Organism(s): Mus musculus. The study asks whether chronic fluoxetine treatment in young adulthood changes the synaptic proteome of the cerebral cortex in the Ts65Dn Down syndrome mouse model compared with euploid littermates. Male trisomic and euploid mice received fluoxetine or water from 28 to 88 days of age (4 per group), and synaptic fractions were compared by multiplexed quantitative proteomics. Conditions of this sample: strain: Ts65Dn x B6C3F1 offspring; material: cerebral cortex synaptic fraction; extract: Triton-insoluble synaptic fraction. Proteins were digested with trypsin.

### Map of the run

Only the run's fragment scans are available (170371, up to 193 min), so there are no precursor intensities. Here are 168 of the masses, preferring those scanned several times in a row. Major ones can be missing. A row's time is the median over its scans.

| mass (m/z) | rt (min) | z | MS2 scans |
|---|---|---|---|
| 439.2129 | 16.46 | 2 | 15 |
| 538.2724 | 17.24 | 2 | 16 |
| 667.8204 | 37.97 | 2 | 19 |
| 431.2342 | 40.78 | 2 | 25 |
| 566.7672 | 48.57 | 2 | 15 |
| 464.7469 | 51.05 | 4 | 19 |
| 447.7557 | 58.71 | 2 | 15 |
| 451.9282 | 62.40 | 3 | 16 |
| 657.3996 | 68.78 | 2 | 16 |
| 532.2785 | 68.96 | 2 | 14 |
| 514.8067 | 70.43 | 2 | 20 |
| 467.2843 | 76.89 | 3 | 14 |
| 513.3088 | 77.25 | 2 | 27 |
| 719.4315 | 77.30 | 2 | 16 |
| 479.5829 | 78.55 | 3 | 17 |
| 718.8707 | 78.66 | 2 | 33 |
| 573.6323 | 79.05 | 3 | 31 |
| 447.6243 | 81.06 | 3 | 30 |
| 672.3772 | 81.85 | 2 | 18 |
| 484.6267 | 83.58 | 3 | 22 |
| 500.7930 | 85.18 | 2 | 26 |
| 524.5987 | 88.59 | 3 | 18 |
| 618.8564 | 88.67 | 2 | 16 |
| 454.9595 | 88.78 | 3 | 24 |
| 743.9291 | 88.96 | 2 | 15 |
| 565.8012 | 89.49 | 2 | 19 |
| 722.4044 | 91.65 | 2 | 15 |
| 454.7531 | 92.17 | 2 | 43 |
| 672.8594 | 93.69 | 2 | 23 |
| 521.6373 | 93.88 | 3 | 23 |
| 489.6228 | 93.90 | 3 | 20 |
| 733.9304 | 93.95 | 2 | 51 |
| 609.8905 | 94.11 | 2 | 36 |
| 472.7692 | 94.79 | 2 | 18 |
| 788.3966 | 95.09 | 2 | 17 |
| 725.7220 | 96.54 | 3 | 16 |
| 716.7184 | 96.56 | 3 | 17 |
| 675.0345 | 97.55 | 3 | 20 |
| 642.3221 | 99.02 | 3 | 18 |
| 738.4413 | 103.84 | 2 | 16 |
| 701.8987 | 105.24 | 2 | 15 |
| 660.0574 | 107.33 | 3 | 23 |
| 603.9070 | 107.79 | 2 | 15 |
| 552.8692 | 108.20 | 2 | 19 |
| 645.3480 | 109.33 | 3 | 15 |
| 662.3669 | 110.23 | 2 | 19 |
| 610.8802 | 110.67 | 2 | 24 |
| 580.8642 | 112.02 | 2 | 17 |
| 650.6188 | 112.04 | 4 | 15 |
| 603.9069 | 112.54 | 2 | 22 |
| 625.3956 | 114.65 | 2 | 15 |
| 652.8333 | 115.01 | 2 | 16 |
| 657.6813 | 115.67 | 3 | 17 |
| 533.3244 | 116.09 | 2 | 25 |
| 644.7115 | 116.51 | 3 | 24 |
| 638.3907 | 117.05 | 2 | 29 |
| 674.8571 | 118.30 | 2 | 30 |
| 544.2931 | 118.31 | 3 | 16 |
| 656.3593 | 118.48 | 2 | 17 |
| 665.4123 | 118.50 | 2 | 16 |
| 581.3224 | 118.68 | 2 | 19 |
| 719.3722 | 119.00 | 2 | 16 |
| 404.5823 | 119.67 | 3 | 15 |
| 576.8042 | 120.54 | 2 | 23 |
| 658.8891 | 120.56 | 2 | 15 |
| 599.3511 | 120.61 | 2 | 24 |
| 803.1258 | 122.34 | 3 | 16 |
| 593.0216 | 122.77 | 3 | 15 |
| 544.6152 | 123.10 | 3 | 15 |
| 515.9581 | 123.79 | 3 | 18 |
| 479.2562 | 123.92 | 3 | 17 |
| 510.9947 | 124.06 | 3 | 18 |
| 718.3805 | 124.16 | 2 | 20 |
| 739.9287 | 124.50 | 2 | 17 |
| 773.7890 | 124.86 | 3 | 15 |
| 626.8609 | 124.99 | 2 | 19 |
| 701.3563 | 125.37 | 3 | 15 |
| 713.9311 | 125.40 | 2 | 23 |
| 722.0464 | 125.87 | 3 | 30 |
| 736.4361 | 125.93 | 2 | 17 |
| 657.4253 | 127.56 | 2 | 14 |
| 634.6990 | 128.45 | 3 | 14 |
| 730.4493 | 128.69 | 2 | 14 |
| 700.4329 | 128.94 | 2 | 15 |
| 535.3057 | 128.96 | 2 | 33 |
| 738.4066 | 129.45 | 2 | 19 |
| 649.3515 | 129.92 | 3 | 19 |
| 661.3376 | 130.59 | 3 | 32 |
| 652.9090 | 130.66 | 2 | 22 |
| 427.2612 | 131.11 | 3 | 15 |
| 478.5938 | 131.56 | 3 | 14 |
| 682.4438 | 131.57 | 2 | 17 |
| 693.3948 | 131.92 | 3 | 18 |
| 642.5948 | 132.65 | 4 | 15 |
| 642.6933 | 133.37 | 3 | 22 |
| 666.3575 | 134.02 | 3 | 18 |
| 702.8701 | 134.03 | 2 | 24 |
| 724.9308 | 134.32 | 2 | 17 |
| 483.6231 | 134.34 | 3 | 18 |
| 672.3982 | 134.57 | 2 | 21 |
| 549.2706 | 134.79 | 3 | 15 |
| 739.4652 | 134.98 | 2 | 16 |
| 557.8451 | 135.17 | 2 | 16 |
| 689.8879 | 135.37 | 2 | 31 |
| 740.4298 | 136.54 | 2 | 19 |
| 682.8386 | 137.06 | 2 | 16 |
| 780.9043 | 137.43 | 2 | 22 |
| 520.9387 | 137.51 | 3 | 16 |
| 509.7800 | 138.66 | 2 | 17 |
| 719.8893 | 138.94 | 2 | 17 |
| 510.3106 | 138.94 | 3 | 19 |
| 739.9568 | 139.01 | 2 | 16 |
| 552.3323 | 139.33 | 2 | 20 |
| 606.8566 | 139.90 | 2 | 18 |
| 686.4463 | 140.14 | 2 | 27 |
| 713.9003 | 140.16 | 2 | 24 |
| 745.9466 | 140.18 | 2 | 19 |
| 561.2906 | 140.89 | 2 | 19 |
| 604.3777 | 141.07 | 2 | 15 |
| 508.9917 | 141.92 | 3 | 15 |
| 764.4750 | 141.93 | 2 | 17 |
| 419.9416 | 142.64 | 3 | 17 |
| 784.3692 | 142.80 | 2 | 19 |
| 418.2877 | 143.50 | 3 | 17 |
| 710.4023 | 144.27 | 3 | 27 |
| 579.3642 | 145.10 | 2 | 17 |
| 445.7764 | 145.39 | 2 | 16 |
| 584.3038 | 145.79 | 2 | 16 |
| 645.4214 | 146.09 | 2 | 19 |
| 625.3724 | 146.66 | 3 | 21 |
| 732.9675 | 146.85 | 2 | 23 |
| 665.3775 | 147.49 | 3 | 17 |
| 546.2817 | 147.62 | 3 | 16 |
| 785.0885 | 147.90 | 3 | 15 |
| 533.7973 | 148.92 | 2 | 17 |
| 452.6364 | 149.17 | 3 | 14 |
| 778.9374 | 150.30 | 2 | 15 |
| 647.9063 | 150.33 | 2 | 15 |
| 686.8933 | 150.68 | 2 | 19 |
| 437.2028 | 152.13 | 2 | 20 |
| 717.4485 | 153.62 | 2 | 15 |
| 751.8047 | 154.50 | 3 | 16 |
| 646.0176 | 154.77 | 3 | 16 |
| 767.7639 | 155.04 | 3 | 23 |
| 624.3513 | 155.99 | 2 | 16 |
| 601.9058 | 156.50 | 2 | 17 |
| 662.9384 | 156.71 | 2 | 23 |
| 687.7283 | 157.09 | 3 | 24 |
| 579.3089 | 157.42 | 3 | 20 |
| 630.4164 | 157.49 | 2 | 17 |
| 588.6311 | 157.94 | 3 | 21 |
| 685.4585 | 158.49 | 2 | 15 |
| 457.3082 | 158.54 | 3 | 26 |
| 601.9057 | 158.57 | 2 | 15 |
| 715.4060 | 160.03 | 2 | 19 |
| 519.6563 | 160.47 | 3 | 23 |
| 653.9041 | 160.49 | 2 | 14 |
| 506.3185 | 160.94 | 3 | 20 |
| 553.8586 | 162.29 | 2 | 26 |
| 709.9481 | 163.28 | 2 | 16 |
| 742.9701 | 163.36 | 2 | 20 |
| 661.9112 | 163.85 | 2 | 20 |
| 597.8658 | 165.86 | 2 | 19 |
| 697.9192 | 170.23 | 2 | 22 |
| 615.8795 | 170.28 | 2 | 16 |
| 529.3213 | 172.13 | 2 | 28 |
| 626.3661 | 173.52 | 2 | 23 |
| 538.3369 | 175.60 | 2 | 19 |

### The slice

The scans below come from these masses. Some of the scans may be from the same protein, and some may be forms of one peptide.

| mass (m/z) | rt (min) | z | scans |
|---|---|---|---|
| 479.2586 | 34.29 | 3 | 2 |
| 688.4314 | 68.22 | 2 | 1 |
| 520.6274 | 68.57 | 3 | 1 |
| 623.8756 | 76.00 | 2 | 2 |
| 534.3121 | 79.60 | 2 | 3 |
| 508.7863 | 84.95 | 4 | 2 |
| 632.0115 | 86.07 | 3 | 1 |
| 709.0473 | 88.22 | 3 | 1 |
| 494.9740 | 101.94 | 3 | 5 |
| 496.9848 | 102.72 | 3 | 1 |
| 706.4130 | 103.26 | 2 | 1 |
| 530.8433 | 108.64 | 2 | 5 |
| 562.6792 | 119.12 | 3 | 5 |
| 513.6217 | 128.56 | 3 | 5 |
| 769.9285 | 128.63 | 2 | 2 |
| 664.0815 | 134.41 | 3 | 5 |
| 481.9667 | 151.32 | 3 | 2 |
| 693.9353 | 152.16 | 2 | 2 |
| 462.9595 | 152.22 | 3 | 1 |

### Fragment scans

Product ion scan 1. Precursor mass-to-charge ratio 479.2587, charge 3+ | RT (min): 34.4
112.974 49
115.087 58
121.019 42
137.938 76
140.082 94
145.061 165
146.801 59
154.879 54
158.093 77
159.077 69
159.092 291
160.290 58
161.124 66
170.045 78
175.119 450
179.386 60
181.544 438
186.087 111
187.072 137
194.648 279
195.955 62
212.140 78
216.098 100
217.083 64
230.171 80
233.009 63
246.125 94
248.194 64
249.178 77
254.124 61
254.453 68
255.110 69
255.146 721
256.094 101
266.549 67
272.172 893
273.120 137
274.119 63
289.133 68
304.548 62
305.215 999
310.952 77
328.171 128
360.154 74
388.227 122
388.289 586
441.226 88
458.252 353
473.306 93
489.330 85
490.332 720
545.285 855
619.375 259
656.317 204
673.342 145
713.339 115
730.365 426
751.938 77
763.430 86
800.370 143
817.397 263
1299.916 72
First choice: [TMTpro]-KGESGQSWPR (0.90) or K[TMTpro]GESGQSWPR (0.05)
The peaks do not settle the modification site.
Peaks accounted for under the best match: 145.061 internal SG, 158.093 y1-NH3, 159.077 internal GE-CO, 159.092 W immonium, 175.119 y1, 186.087 internal GQ, 187.072 internal GE, 216.098 internal QS, 217.083 internal ES, 246.125 internal SW-CO, 255.110 internal SGQ-H2O, 255.146 y2-NH3, 272.172 y2, 273.120 internal SGQ, 274.119 internal SW, 305.215 whole tag, 328.171 y5-H2O++, 360.154 internal SGQS, 441.226 y3-NH3, 458.252 y3, 473.306 b2-NH3, 490.332 b2, 545.285 y4, 619.375 b3, 656.317 y5-NH3, 673.342 y5, 713.339 y6-NH3, 730.365 y6, 763.430 b5, 800.370 y7-NH3, 817.397 y7

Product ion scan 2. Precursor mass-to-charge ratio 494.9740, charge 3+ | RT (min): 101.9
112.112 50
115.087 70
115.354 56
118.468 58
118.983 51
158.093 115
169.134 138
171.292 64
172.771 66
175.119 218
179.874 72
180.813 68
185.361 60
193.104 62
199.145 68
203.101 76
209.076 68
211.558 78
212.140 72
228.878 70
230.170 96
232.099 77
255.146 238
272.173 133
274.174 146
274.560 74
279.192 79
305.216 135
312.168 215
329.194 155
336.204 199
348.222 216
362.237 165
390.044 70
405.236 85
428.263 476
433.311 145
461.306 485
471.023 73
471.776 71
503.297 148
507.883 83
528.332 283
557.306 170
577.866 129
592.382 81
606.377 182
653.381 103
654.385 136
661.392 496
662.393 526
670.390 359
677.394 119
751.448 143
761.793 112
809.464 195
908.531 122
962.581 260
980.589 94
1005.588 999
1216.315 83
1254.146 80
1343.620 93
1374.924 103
First choice: [TMTpro]-GVPVRLEVGPR (0.99)
Peaks accounted for: 158.093 y1-NH3, 175.119 y1, 255.146 y2-NH3, 272.173 y2, 305.216 whole tag, 312.168 y3-NH3, 329.194 y3, 362.237 b1, 405.236 y7-NH3++, 428.263 y4, 433.311 a2, 461.306 b2, 503.297 y9-NH3++, 528.332 b7++, 557.306 y5, 577.866 b8++, 606.377 b9++, 670.390 y6, 809.464 y7-NH3, 908.531 y8-NH3, 1005.588 y9-NH3

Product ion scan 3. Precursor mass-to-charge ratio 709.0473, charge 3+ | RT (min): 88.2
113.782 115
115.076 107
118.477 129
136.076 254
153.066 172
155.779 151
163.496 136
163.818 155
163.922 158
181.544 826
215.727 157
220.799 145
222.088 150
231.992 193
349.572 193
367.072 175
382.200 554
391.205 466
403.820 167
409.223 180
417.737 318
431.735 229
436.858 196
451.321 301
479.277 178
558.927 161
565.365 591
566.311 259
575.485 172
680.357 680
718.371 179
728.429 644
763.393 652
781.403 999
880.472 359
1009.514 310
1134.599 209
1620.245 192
First choice: [TMTpro]-SSSNTVESTSLYNK[TMTpro] (0.99)
Peaks accounted for: 136.076 Y immonium, 451.321 y1, 479.277 b2, 565.365 y2, 566.311 b3, 680.357 b4, 728.429 y3, 763.393 b5-H2O, 781.403 b5, 880.472 b6, 1009.514 b7

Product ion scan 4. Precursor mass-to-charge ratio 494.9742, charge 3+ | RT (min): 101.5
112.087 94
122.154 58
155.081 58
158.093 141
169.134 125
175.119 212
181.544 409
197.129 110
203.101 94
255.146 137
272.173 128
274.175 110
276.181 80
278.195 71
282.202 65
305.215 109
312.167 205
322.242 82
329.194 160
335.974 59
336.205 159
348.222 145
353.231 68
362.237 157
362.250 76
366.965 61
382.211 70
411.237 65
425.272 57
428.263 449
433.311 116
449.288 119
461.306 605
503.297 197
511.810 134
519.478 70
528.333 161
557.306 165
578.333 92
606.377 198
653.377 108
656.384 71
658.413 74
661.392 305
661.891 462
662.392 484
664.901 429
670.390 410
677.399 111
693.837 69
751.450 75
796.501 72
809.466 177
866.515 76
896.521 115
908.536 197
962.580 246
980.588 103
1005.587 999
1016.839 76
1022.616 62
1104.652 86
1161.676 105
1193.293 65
Same precursor as scan 2 and at about the same time. The peaks in common include scan 2's b7++, b9++, y1, y2, y3, y4, y5 and y6.
First choice: [TMTpro]-GVPVRLEVGPR (0.99)
Peaks accounted for: 112.087 R-NH3 immonium, 155.081 internal GP, 158.093 y1-NH3, 169.134 internal VP-CO, 175.119 y1, 197.129 internal VP, 255.146 y2-NH3, 272.173 y2, 305.215 whole tag, 312.167 y3-NH3, 329.194 y3, 353.231 internal PVR, 362.237 b1, 411.237 y4-NH3, 428.263 y4, 433.311 a2, 461.306 b2, 503.297 y9-NH3++, 511.810 y9++, 528.333 b7++, 557.306 y5, 606.377 b9++, 670.390 y6, 796.501 b5-NH3, 809.466 y7-NH3, 908.536 y8-NH3, 1005.587 y9-NH3, 1022.616 y9, 1104.652 y10-NH3

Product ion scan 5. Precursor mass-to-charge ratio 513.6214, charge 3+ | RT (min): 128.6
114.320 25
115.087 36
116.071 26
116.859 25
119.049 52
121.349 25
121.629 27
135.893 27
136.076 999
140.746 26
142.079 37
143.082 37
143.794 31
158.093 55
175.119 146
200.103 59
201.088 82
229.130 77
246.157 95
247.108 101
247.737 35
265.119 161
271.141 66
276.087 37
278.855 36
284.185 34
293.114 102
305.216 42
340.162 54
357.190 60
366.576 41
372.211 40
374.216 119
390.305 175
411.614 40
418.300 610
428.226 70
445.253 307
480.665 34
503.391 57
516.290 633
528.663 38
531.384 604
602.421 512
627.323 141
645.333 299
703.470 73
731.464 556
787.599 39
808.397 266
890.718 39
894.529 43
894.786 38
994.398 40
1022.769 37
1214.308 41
First choice: [TMTpro]-LLAEYEAAQAR (0.99)
Peaks accounted for: 115.087 internal AA-CO, 136.076 Y immonium, 143.082 internal AA, 158.093 y1-NH3, 175.119 y1, 200.103 internal AQ, 201.088 internal AE, 229.130 y2-NH3, 246.157 y2, 265.119 internal EY-CO, 271.141 internal AAQ, 293.114 internal EY, 305.216 whole tag, 357.190 y3-NH3, 374.216 y3, 390.305 a1, 418.300 b1, 428.226 y4-NH3, 445.253 y4, 503.391 a2, 516.290 y5, 531.384 b2, 602.421 b3, 627.323 y6-H2O, 645.333 y6, 703.470 a4, 731.464 b4, 808.397 y7, 894.529 b5

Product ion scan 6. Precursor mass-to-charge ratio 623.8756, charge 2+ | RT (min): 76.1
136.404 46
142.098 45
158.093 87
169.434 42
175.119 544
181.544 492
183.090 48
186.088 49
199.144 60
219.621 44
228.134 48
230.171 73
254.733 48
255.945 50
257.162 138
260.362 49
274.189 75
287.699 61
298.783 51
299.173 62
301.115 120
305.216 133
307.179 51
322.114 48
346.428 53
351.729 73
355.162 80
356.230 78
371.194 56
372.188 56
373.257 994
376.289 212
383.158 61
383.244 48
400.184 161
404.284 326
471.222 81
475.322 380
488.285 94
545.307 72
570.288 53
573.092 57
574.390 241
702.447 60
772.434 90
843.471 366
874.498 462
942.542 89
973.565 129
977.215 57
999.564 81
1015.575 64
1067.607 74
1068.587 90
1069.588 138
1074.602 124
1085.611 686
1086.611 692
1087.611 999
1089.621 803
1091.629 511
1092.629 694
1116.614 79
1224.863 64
First choice: [TMTpro]-VAVQGDVVR (0.99)
Peaks accounted for: 158.093 y1-NH3, 175.119 y1, 257.162 y2-NH3, 274.189 y2, 299.173 internal AVQ, 301.115 internal QGD, 305.216 whole tag, 356.230 y3-NH3, 371.194 internal GDVV, 373.257 y3, 376.289 a1, 400.184 internal VQGD, 404.284 b1, 475.322 b2, 488.285 y4, 545.307 y5, 574.390 b3, 702.447 b4, 772.434 y7, 843.471 y8, 874.498 b6, 973.565 b7

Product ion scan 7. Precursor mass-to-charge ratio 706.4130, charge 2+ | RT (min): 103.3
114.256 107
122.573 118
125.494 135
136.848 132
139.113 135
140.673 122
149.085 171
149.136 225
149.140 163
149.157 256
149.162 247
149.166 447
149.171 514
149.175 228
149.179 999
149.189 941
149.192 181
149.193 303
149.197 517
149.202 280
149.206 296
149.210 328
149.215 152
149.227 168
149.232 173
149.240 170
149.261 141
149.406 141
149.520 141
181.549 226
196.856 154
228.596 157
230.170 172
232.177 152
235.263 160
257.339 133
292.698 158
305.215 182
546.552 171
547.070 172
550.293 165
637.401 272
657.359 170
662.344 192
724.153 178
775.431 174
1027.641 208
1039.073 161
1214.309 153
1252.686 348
First choice: [TMTpro]-GENGIWK[TMTpro] (0.85)
Peaks accounted for: 305.215 whole tag, 637.401 y2, 662.344 b4, 775.431 b5

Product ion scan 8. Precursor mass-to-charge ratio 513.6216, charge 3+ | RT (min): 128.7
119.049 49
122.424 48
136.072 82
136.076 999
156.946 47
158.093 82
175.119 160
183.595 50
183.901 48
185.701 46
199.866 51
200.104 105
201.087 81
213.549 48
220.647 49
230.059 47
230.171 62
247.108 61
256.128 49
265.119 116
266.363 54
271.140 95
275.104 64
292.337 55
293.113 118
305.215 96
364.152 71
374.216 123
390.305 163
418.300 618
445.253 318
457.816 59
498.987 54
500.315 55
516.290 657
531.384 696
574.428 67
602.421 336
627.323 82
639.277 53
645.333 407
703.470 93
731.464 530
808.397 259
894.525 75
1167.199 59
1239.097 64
Same precursor as scan 5 and at about the same time. Shared peaks include scan 5's b4, b5, y1, y3, y4, y5, y6 and y7.
First choice: [TMTpro]-LLAEYEAAQAR (0.99)
Peaks accounted for: 136.076 Y immonium, 158.093 y1-NH3, 175.119 y1, 200.104 internal AQ, 201.087 internal AE, 265.119 internal EY-CO, 271.140 internal AAQ, 275.104 internal EY-H2O, 293.113 internal EY, 305.215 whole tag, 364.152 internal AEY, 374.216 y3, 390.305 a1, 418.300 b1, 445.253 y4, 516.290 y5, 531.384 b2, 574.428 a3, 602.421 b3, 627.323 y6-H2O, 645.333 y6, 703.470 a4, 731.464 b4, 808.397 y7, 894.525 b5

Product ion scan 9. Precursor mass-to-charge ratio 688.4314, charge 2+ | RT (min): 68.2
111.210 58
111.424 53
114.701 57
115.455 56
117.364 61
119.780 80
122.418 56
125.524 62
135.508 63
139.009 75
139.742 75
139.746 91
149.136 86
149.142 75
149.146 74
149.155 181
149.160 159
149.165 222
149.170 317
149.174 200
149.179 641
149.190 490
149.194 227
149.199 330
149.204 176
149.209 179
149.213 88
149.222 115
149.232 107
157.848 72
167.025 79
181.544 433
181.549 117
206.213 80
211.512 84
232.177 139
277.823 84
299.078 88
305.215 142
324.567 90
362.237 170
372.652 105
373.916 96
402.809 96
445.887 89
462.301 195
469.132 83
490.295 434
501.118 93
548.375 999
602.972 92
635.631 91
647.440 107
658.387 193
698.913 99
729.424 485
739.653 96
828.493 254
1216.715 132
First choice: [TMTpro]-GQPAAVPK[TMTpro] (0.95)
Peaks accounted for: 305.215 whole tag, 362.237 b1, 462.301 a2, 490.295 b2, 548.375 y2, 647.440 y3, 658.387 b4, 729.424 b5, 828.493 b6

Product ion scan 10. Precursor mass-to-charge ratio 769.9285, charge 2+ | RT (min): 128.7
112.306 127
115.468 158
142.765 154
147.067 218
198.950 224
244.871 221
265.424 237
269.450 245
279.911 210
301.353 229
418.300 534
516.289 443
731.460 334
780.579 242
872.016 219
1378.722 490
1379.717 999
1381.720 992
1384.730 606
Same neutral mass as scan 5, in a different charge state and at about the same time. The peaks in common include scan 5's b1, b4 and y5.
First choice: [TMTpro]-LLAEYEAAQAR (0.90)
Peaks accounted for: 418.300 b1, 516.289 y5, 731.460 b4

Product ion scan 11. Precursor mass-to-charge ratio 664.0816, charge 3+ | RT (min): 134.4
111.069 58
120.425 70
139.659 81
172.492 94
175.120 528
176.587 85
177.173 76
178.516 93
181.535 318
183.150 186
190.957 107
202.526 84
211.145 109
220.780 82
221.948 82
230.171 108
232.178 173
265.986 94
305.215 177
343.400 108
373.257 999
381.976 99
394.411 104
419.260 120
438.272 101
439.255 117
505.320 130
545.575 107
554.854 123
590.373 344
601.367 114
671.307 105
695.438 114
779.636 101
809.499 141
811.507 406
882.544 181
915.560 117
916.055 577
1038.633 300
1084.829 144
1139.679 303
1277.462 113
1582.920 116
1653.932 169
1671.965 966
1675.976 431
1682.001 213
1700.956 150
First choice: [TMTpro]-NK[TMTpro]TGVAPIIDVVR (0.99)
Peaks accounted for: 175.120 y1, 305.215 whole tag, 373.257 y3, 419.260 b1, 439.255 internal PIID, 505.320 b4++, 554.854 b5++, 590.373 b6++, 601.367 y5, 695.438 b8++, 809.499 b10++, 811.507 y7, 882.544 y8, 1038.633 y10, 1139.679 y11

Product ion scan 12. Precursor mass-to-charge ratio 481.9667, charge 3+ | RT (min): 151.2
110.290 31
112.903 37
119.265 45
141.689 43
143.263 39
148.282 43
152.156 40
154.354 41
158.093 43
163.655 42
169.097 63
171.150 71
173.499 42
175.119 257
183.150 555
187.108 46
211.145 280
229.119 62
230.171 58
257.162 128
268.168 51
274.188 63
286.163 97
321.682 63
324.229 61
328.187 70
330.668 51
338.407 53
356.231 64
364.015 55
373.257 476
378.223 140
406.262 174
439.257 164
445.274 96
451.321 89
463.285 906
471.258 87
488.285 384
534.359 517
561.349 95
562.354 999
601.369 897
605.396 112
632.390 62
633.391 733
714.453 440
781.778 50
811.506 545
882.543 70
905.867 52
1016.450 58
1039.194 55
Against scan 11, this peptide measures about 546.34 Da lighter. Recurring here: scan 11's y1, y3, y5, y7 and y8.
First choice: [TMTpro]-TGVAPIIDVVR (0.99)
Peaks accounted for: 158.093 y1-NH3, 169.097 internal AP, 175.119 y1, 183.150 internal PI-CO, 211.145 internal PI, 229.119 internal ID, 257.162 y2-NH3, 268.168 internal VAP, 274.188 y2, 324.229 internal PII, 328.187 internal IDV, 356.231 y3-NH3, 373.257 y3, 406.262 b1, 439.257 internal PIID, 445.274 b2-H2O, 463.285 b2, 471.258 y4-NH3, 488.285 y4, 534.359 a3, 562.354 b3, 601.369 y5, 605.396 a4, 633.391 b4, 714.453 y6, 811.506 y7, 882.543 y8

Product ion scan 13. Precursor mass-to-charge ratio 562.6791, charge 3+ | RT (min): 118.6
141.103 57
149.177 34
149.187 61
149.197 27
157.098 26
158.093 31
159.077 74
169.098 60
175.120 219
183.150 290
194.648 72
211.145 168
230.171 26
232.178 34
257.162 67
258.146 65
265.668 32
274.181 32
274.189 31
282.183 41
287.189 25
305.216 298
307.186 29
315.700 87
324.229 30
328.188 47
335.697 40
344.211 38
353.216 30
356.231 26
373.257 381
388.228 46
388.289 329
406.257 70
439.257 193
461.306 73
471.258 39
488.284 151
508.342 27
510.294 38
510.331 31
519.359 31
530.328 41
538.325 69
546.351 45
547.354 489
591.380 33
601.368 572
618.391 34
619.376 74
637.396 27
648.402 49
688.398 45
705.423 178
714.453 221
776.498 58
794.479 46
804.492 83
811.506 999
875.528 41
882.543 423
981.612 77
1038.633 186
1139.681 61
Against scan 11, the neutral mass is about 304.21 Da lighter. Shared peaks include that scan's y1, y3, y5, y7, y8, y10 and y11. Moved by the same mass, divided by the ion's charge: that scan's b4++ to 353.216.
First choice: NK[TMTpro]TGVAPIIDVVR (0.99)
Peaks accounted for: 141.103 internal AP-CO, 157.098 internal GV, 158.093 y1-NH3, 159.077 internal TG, 169.098 internal AP, 175.120 y1, 183.150 internal PI-CO, 211.145 internal PI, 257.162 y2-NH3, 258.146 internal TGV, 265.668 b2-NH3++, 274.181 b2++, 274.189 y2, 282.183 internal API, 305.216 whole tag, 315.700 b3-H2O++, 324.229 internal PII, 328.188 internal IDV, 344.211 b4-H2O++, 353.216 b4++, 356.231 y3-NH3, 373.257 y3, 406.257 y7++, 439.257 internal PIID, 471.258 y4-NH3, 488.284 y4, 519.359 a2, 530.328 b2-NH3, 538.325 internal PIIDV, 547.354 b2, 591.380 internal K[TMTpro]TG, 601.368 y5, 637.396 internal PIIDVV, 648.402 b3, 688.398 b4-NH3, 705.423 b4, 714.453 y6, 776.498 a5, 794.479 y7-NH3, 804.492 b5, 811.506 y7, 875.528 b6, 882.543 y8, 981.612 y9, 1038.633 y10, 1139.681 y11

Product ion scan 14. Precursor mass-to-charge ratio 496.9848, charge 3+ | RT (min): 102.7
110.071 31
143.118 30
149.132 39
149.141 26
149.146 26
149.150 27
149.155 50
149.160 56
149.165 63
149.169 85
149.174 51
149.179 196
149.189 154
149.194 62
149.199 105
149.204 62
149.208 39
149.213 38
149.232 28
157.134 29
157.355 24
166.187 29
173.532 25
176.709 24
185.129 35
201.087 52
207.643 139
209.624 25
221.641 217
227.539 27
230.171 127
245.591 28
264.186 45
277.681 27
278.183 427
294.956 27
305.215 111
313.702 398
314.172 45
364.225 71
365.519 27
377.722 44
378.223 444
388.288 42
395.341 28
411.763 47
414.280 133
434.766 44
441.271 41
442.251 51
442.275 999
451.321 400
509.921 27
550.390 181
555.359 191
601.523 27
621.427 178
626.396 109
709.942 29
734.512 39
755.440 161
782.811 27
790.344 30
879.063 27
First choice: [TMTpro]-HLAELAVK[TMTpro] (0.99)
Peaks accounted for: 110.071 H immonium, 157.134 internal LA-CO, 185.129 internal LA, 201.087 internal AE, 221.641 b1++, 278.183 b2++, 305.215 whole tag, 313.702 b3++, 314.172 internal LAE, 378.223 b4++, 414.280 a1, 434.766 b5++, 442.275 b1, 451.321 y1, 550.390 y2, 555.359 b2, 621.427 y3, 626.396 b3, 734.512 y4, 755.440 b4

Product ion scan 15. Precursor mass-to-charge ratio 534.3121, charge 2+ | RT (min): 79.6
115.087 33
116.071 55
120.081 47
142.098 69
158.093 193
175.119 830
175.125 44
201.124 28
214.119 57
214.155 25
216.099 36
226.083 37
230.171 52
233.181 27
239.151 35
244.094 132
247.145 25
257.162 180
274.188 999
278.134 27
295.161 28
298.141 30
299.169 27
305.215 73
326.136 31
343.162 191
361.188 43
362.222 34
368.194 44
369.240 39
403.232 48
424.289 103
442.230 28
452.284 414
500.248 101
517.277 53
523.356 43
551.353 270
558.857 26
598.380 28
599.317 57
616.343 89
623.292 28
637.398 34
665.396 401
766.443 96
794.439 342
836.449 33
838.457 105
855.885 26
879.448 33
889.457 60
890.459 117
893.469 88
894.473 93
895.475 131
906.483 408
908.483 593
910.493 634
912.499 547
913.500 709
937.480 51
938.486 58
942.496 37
First choice: no peptide assigned

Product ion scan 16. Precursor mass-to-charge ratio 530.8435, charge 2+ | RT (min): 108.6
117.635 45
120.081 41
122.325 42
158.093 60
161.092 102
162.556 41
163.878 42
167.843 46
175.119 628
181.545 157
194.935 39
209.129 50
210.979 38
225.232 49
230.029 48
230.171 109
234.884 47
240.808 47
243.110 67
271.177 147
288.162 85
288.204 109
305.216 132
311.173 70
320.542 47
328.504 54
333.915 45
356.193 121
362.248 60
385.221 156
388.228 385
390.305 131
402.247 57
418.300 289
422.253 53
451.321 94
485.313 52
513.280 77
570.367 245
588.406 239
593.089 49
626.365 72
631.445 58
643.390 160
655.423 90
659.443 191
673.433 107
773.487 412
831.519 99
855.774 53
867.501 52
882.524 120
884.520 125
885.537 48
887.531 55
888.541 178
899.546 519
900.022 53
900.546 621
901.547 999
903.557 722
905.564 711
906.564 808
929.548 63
First choice: [TMTpro]-LLGANIR (0.60)
Peaks accounted for: 158.093 y1-NH3, 175.119 y1, 243.110 internal GAN, 271.177 y2-NH3, 288.204 y2, 305.216 whole tag, 356.193 internal LGAN, 385.221 y3-NH3, 390.305 a1, 402.247 y3, 418.300 b1, 513.280 y5-NH3, 588.406 b3, 626.365 y6-NH3, 631.445 a4, 643.390 y6, 659.443 b4, 773.487 b5

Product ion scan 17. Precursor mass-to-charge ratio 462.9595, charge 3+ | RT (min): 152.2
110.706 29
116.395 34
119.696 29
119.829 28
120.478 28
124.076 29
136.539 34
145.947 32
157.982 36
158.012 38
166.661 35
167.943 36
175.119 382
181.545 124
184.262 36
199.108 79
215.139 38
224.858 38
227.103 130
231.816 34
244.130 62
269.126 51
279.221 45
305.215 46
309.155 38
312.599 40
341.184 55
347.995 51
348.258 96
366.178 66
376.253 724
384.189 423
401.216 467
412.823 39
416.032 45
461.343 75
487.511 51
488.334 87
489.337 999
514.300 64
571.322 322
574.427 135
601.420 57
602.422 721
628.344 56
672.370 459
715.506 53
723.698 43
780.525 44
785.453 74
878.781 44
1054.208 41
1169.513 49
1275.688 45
First choice: [TMTpro]-ALLITGIPER (0.99)
Peaks accounted for: 175.119 y1, 199.108 internal PE-CO, 215.139 internal IT, 227.103 internal PE, 305.215 whole tag, 348.258 a1, 376.253 b1, 384.189 y3-NH3, 401.216 y3, 461.343 a2, 489.337 b2, 514.300 y4, 571.322 y5, 574.427 a3, 602.422 b3, 672.370 y6, 715.506 b4, 785.453 y7

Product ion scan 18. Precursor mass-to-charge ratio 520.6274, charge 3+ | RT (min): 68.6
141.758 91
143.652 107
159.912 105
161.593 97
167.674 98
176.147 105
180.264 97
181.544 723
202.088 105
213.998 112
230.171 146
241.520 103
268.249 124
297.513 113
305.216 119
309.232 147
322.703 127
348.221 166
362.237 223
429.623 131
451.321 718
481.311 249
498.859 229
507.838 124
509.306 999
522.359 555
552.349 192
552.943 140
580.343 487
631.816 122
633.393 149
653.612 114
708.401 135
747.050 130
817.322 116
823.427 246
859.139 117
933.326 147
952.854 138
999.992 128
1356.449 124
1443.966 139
First choice: [TMTpro]-GFAQDSQAK[TMTpro] (0.99)
Peaks accounted for: 305.216 whole tag, 362.237 b1, 451.321 y1, 481.311 a2, 509.306 b2, 522.359 y2, 552.349 a3, 580.343 b3, 633.393 y3-NH3, 708.401 b4, 823.427 b5

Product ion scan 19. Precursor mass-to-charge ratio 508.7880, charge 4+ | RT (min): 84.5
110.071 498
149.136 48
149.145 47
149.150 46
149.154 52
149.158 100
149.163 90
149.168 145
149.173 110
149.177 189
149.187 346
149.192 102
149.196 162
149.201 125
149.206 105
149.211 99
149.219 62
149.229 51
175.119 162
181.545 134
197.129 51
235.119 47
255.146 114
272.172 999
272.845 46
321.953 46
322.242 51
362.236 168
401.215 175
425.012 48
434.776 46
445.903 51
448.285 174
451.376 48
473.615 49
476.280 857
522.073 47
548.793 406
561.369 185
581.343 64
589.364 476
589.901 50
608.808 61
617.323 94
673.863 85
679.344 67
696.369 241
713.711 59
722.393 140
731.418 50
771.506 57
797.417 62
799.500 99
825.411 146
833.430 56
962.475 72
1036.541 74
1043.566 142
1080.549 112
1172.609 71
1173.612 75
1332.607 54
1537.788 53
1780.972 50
First choice: [TMTpro]-GNLPLHPVRVEDEPR (0.99)
Peaks accounted for: 110.071 H immonium, 175.119 y1, 197.129 internal PV, 235.119 internal HP, 255.146 y2-NH3, 272.172 y2, 362.236 b1, 401.215 y3, 448.285 a2, 476.280 b2, 548.793 y9++, 561.369 a3, 581.343 internal PVRVE, 589.364 b3, 608.808 y10-NH3++, 617.323 y10++, 673.863 y11++, 696.369 internal PVRVED, 722.393 y12++, 771.506 a5, 799.500 b5

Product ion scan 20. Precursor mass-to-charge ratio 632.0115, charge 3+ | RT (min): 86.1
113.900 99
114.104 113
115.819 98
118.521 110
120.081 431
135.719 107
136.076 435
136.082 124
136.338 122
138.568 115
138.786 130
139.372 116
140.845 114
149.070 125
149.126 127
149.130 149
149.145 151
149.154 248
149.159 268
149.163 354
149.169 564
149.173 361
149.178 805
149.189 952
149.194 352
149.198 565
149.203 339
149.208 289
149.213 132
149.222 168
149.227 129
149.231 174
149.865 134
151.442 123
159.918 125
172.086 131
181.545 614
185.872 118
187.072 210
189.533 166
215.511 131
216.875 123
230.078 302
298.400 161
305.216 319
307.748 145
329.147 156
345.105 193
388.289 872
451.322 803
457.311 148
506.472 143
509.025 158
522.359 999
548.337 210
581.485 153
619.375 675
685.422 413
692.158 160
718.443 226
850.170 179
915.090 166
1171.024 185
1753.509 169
First choice: ADK[TMTpro]VNDDFYAK[TMTpro] (0.99)
Peaks accounted for: 120.081 F immonium, 136.076 Y immonium, 187.072 b2, 305.216 whole tag, 329.147 internal VND, 345.105 internal NDD, 451.322 y1, 522.359 y2, 619.375 b3, 685.422 y3, 718.443 b4

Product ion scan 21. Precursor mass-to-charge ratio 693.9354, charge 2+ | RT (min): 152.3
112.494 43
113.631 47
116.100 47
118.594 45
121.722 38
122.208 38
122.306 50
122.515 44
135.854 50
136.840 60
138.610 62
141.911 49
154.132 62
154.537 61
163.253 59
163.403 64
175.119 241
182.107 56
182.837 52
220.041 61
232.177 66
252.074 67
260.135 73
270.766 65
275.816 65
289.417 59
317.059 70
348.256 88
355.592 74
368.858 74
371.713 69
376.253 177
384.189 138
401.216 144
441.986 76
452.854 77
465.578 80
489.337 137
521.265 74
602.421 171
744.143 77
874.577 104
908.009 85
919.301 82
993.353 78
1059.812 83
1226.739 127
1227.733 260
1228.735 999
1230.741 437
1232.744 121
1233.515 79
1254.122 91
Same neutral mass as scan 17, at another charge and at about the same time. Recurring here: scan 17's b1, b2, b3, y1 and y3.
First choice: [TMTpro]-ALLITGIPER (0.99)
Peaks accounted for: 175.119 y1, 348.256 a1, 376.253 b1, 384.189 y3-NH3, 401.216 y3, 489.337 b2, 602.421 b3

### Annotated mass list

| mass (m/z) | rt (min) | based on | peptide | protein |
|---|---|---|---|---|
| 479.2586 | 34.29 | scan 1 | [TMTpro]-KGESGQSWPR (site uncertain) | Ptges3 |
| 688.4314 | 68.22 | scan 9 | [TMTpro]-GQPAAVPK[TMTpro] | Pnma8b |
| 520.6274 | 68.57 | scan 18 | [TMTpro]-GFAQDSQAK[TMTpro] | C2cd4c |
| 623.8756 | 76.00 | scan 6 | [TMTpro]-VAVQGDVVR | Eprs1 |
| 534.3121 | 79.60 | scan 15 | no label | - |
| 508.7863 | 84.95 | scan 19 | [TMTpro]-GNLPLHPVRVEDEPR | Shisa9 |
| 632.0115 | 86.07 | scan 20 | ADK[TMTpro]VNDDFYAK[TMTpro] | Shisa9 |
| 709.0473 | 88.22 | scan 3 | [TMTpro]-SSSNTVESTSLYNK[TMTpro] | Eprs1 |
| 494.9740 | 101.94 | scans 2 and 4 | [TMTpro]-GVPVRLEVGPR | Eprs1 |
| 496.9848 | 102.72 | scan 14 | [TMTpro]-HLAELAVK[TMTpro] | Shisa9 |
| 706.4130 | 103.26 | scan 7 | [TMTpro]-GENGIWK[TMTpro] | Pnma8b |
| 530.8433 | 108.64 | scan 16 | [TMTpro]-LLGANIR (uncertain) | Eprs1 (or a close relative), if the peptide is right |
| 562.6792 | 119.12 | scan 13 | NK[TMTpro]TGVAPIIDVVR | Rpl27a |
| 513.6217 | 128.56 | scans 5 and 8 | [TMTpro]-LLAEYEAAQAR | C2cd4c |
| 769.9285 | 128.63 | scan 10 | [TMTpro]-LLAEYEAAQAR | C2cd4c |
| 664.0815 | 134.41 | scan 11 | [TMTpro]-NK[TMTpro]TGVAPIIDVVR | Rpl27a |
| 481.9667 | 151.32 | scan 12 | [TMTpro]-TGVAPIIDVVR | Rpl27a |
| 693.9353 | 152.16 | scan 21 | [TMTpro]-ALLITGIPER | Pnma8b |
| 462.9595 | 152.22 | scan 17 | [TMTpro]-ALLITGIPER | Pnma8b |

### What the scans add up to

- Scans 2, 3, 4 and 6: 3 peptides of Bifunctional glutamate/proline--tRNA ligase (Eprs1, Q8CGC7). These scans cover residues 757-765, 816-829 and 1362-1372 of its 1512 residues. Scan 16 may belong here too.
- Scans 5, 8, 10 and 18: 2 peptides of C2 calcium-dependent domain-containing protein 4C (C2cd4c, Q5HZI2). These scans cover residues 238-246 and 309-319 of its 419 residues.
- Scans 7, 9, 17 and 21: 3 peptides of PNMA family member 8B (Pnma8b, G3X9N3). These scans cover residues 20-29, 84-90 and 636-643 of its 661 residues.
- Scans 11, 12 and 13: 2 peptides of Large ribosomal subunit protein uL15 (Rpl27a, P14115). These scans cover residues 93-105 of its 148 residues.
- Scans 14, 19 and 20: 3 peptides of Protein shisa-9 (Shisa9, Q9CZN4). These scans cover residues 299-309 and 312-334 of its 424 residues.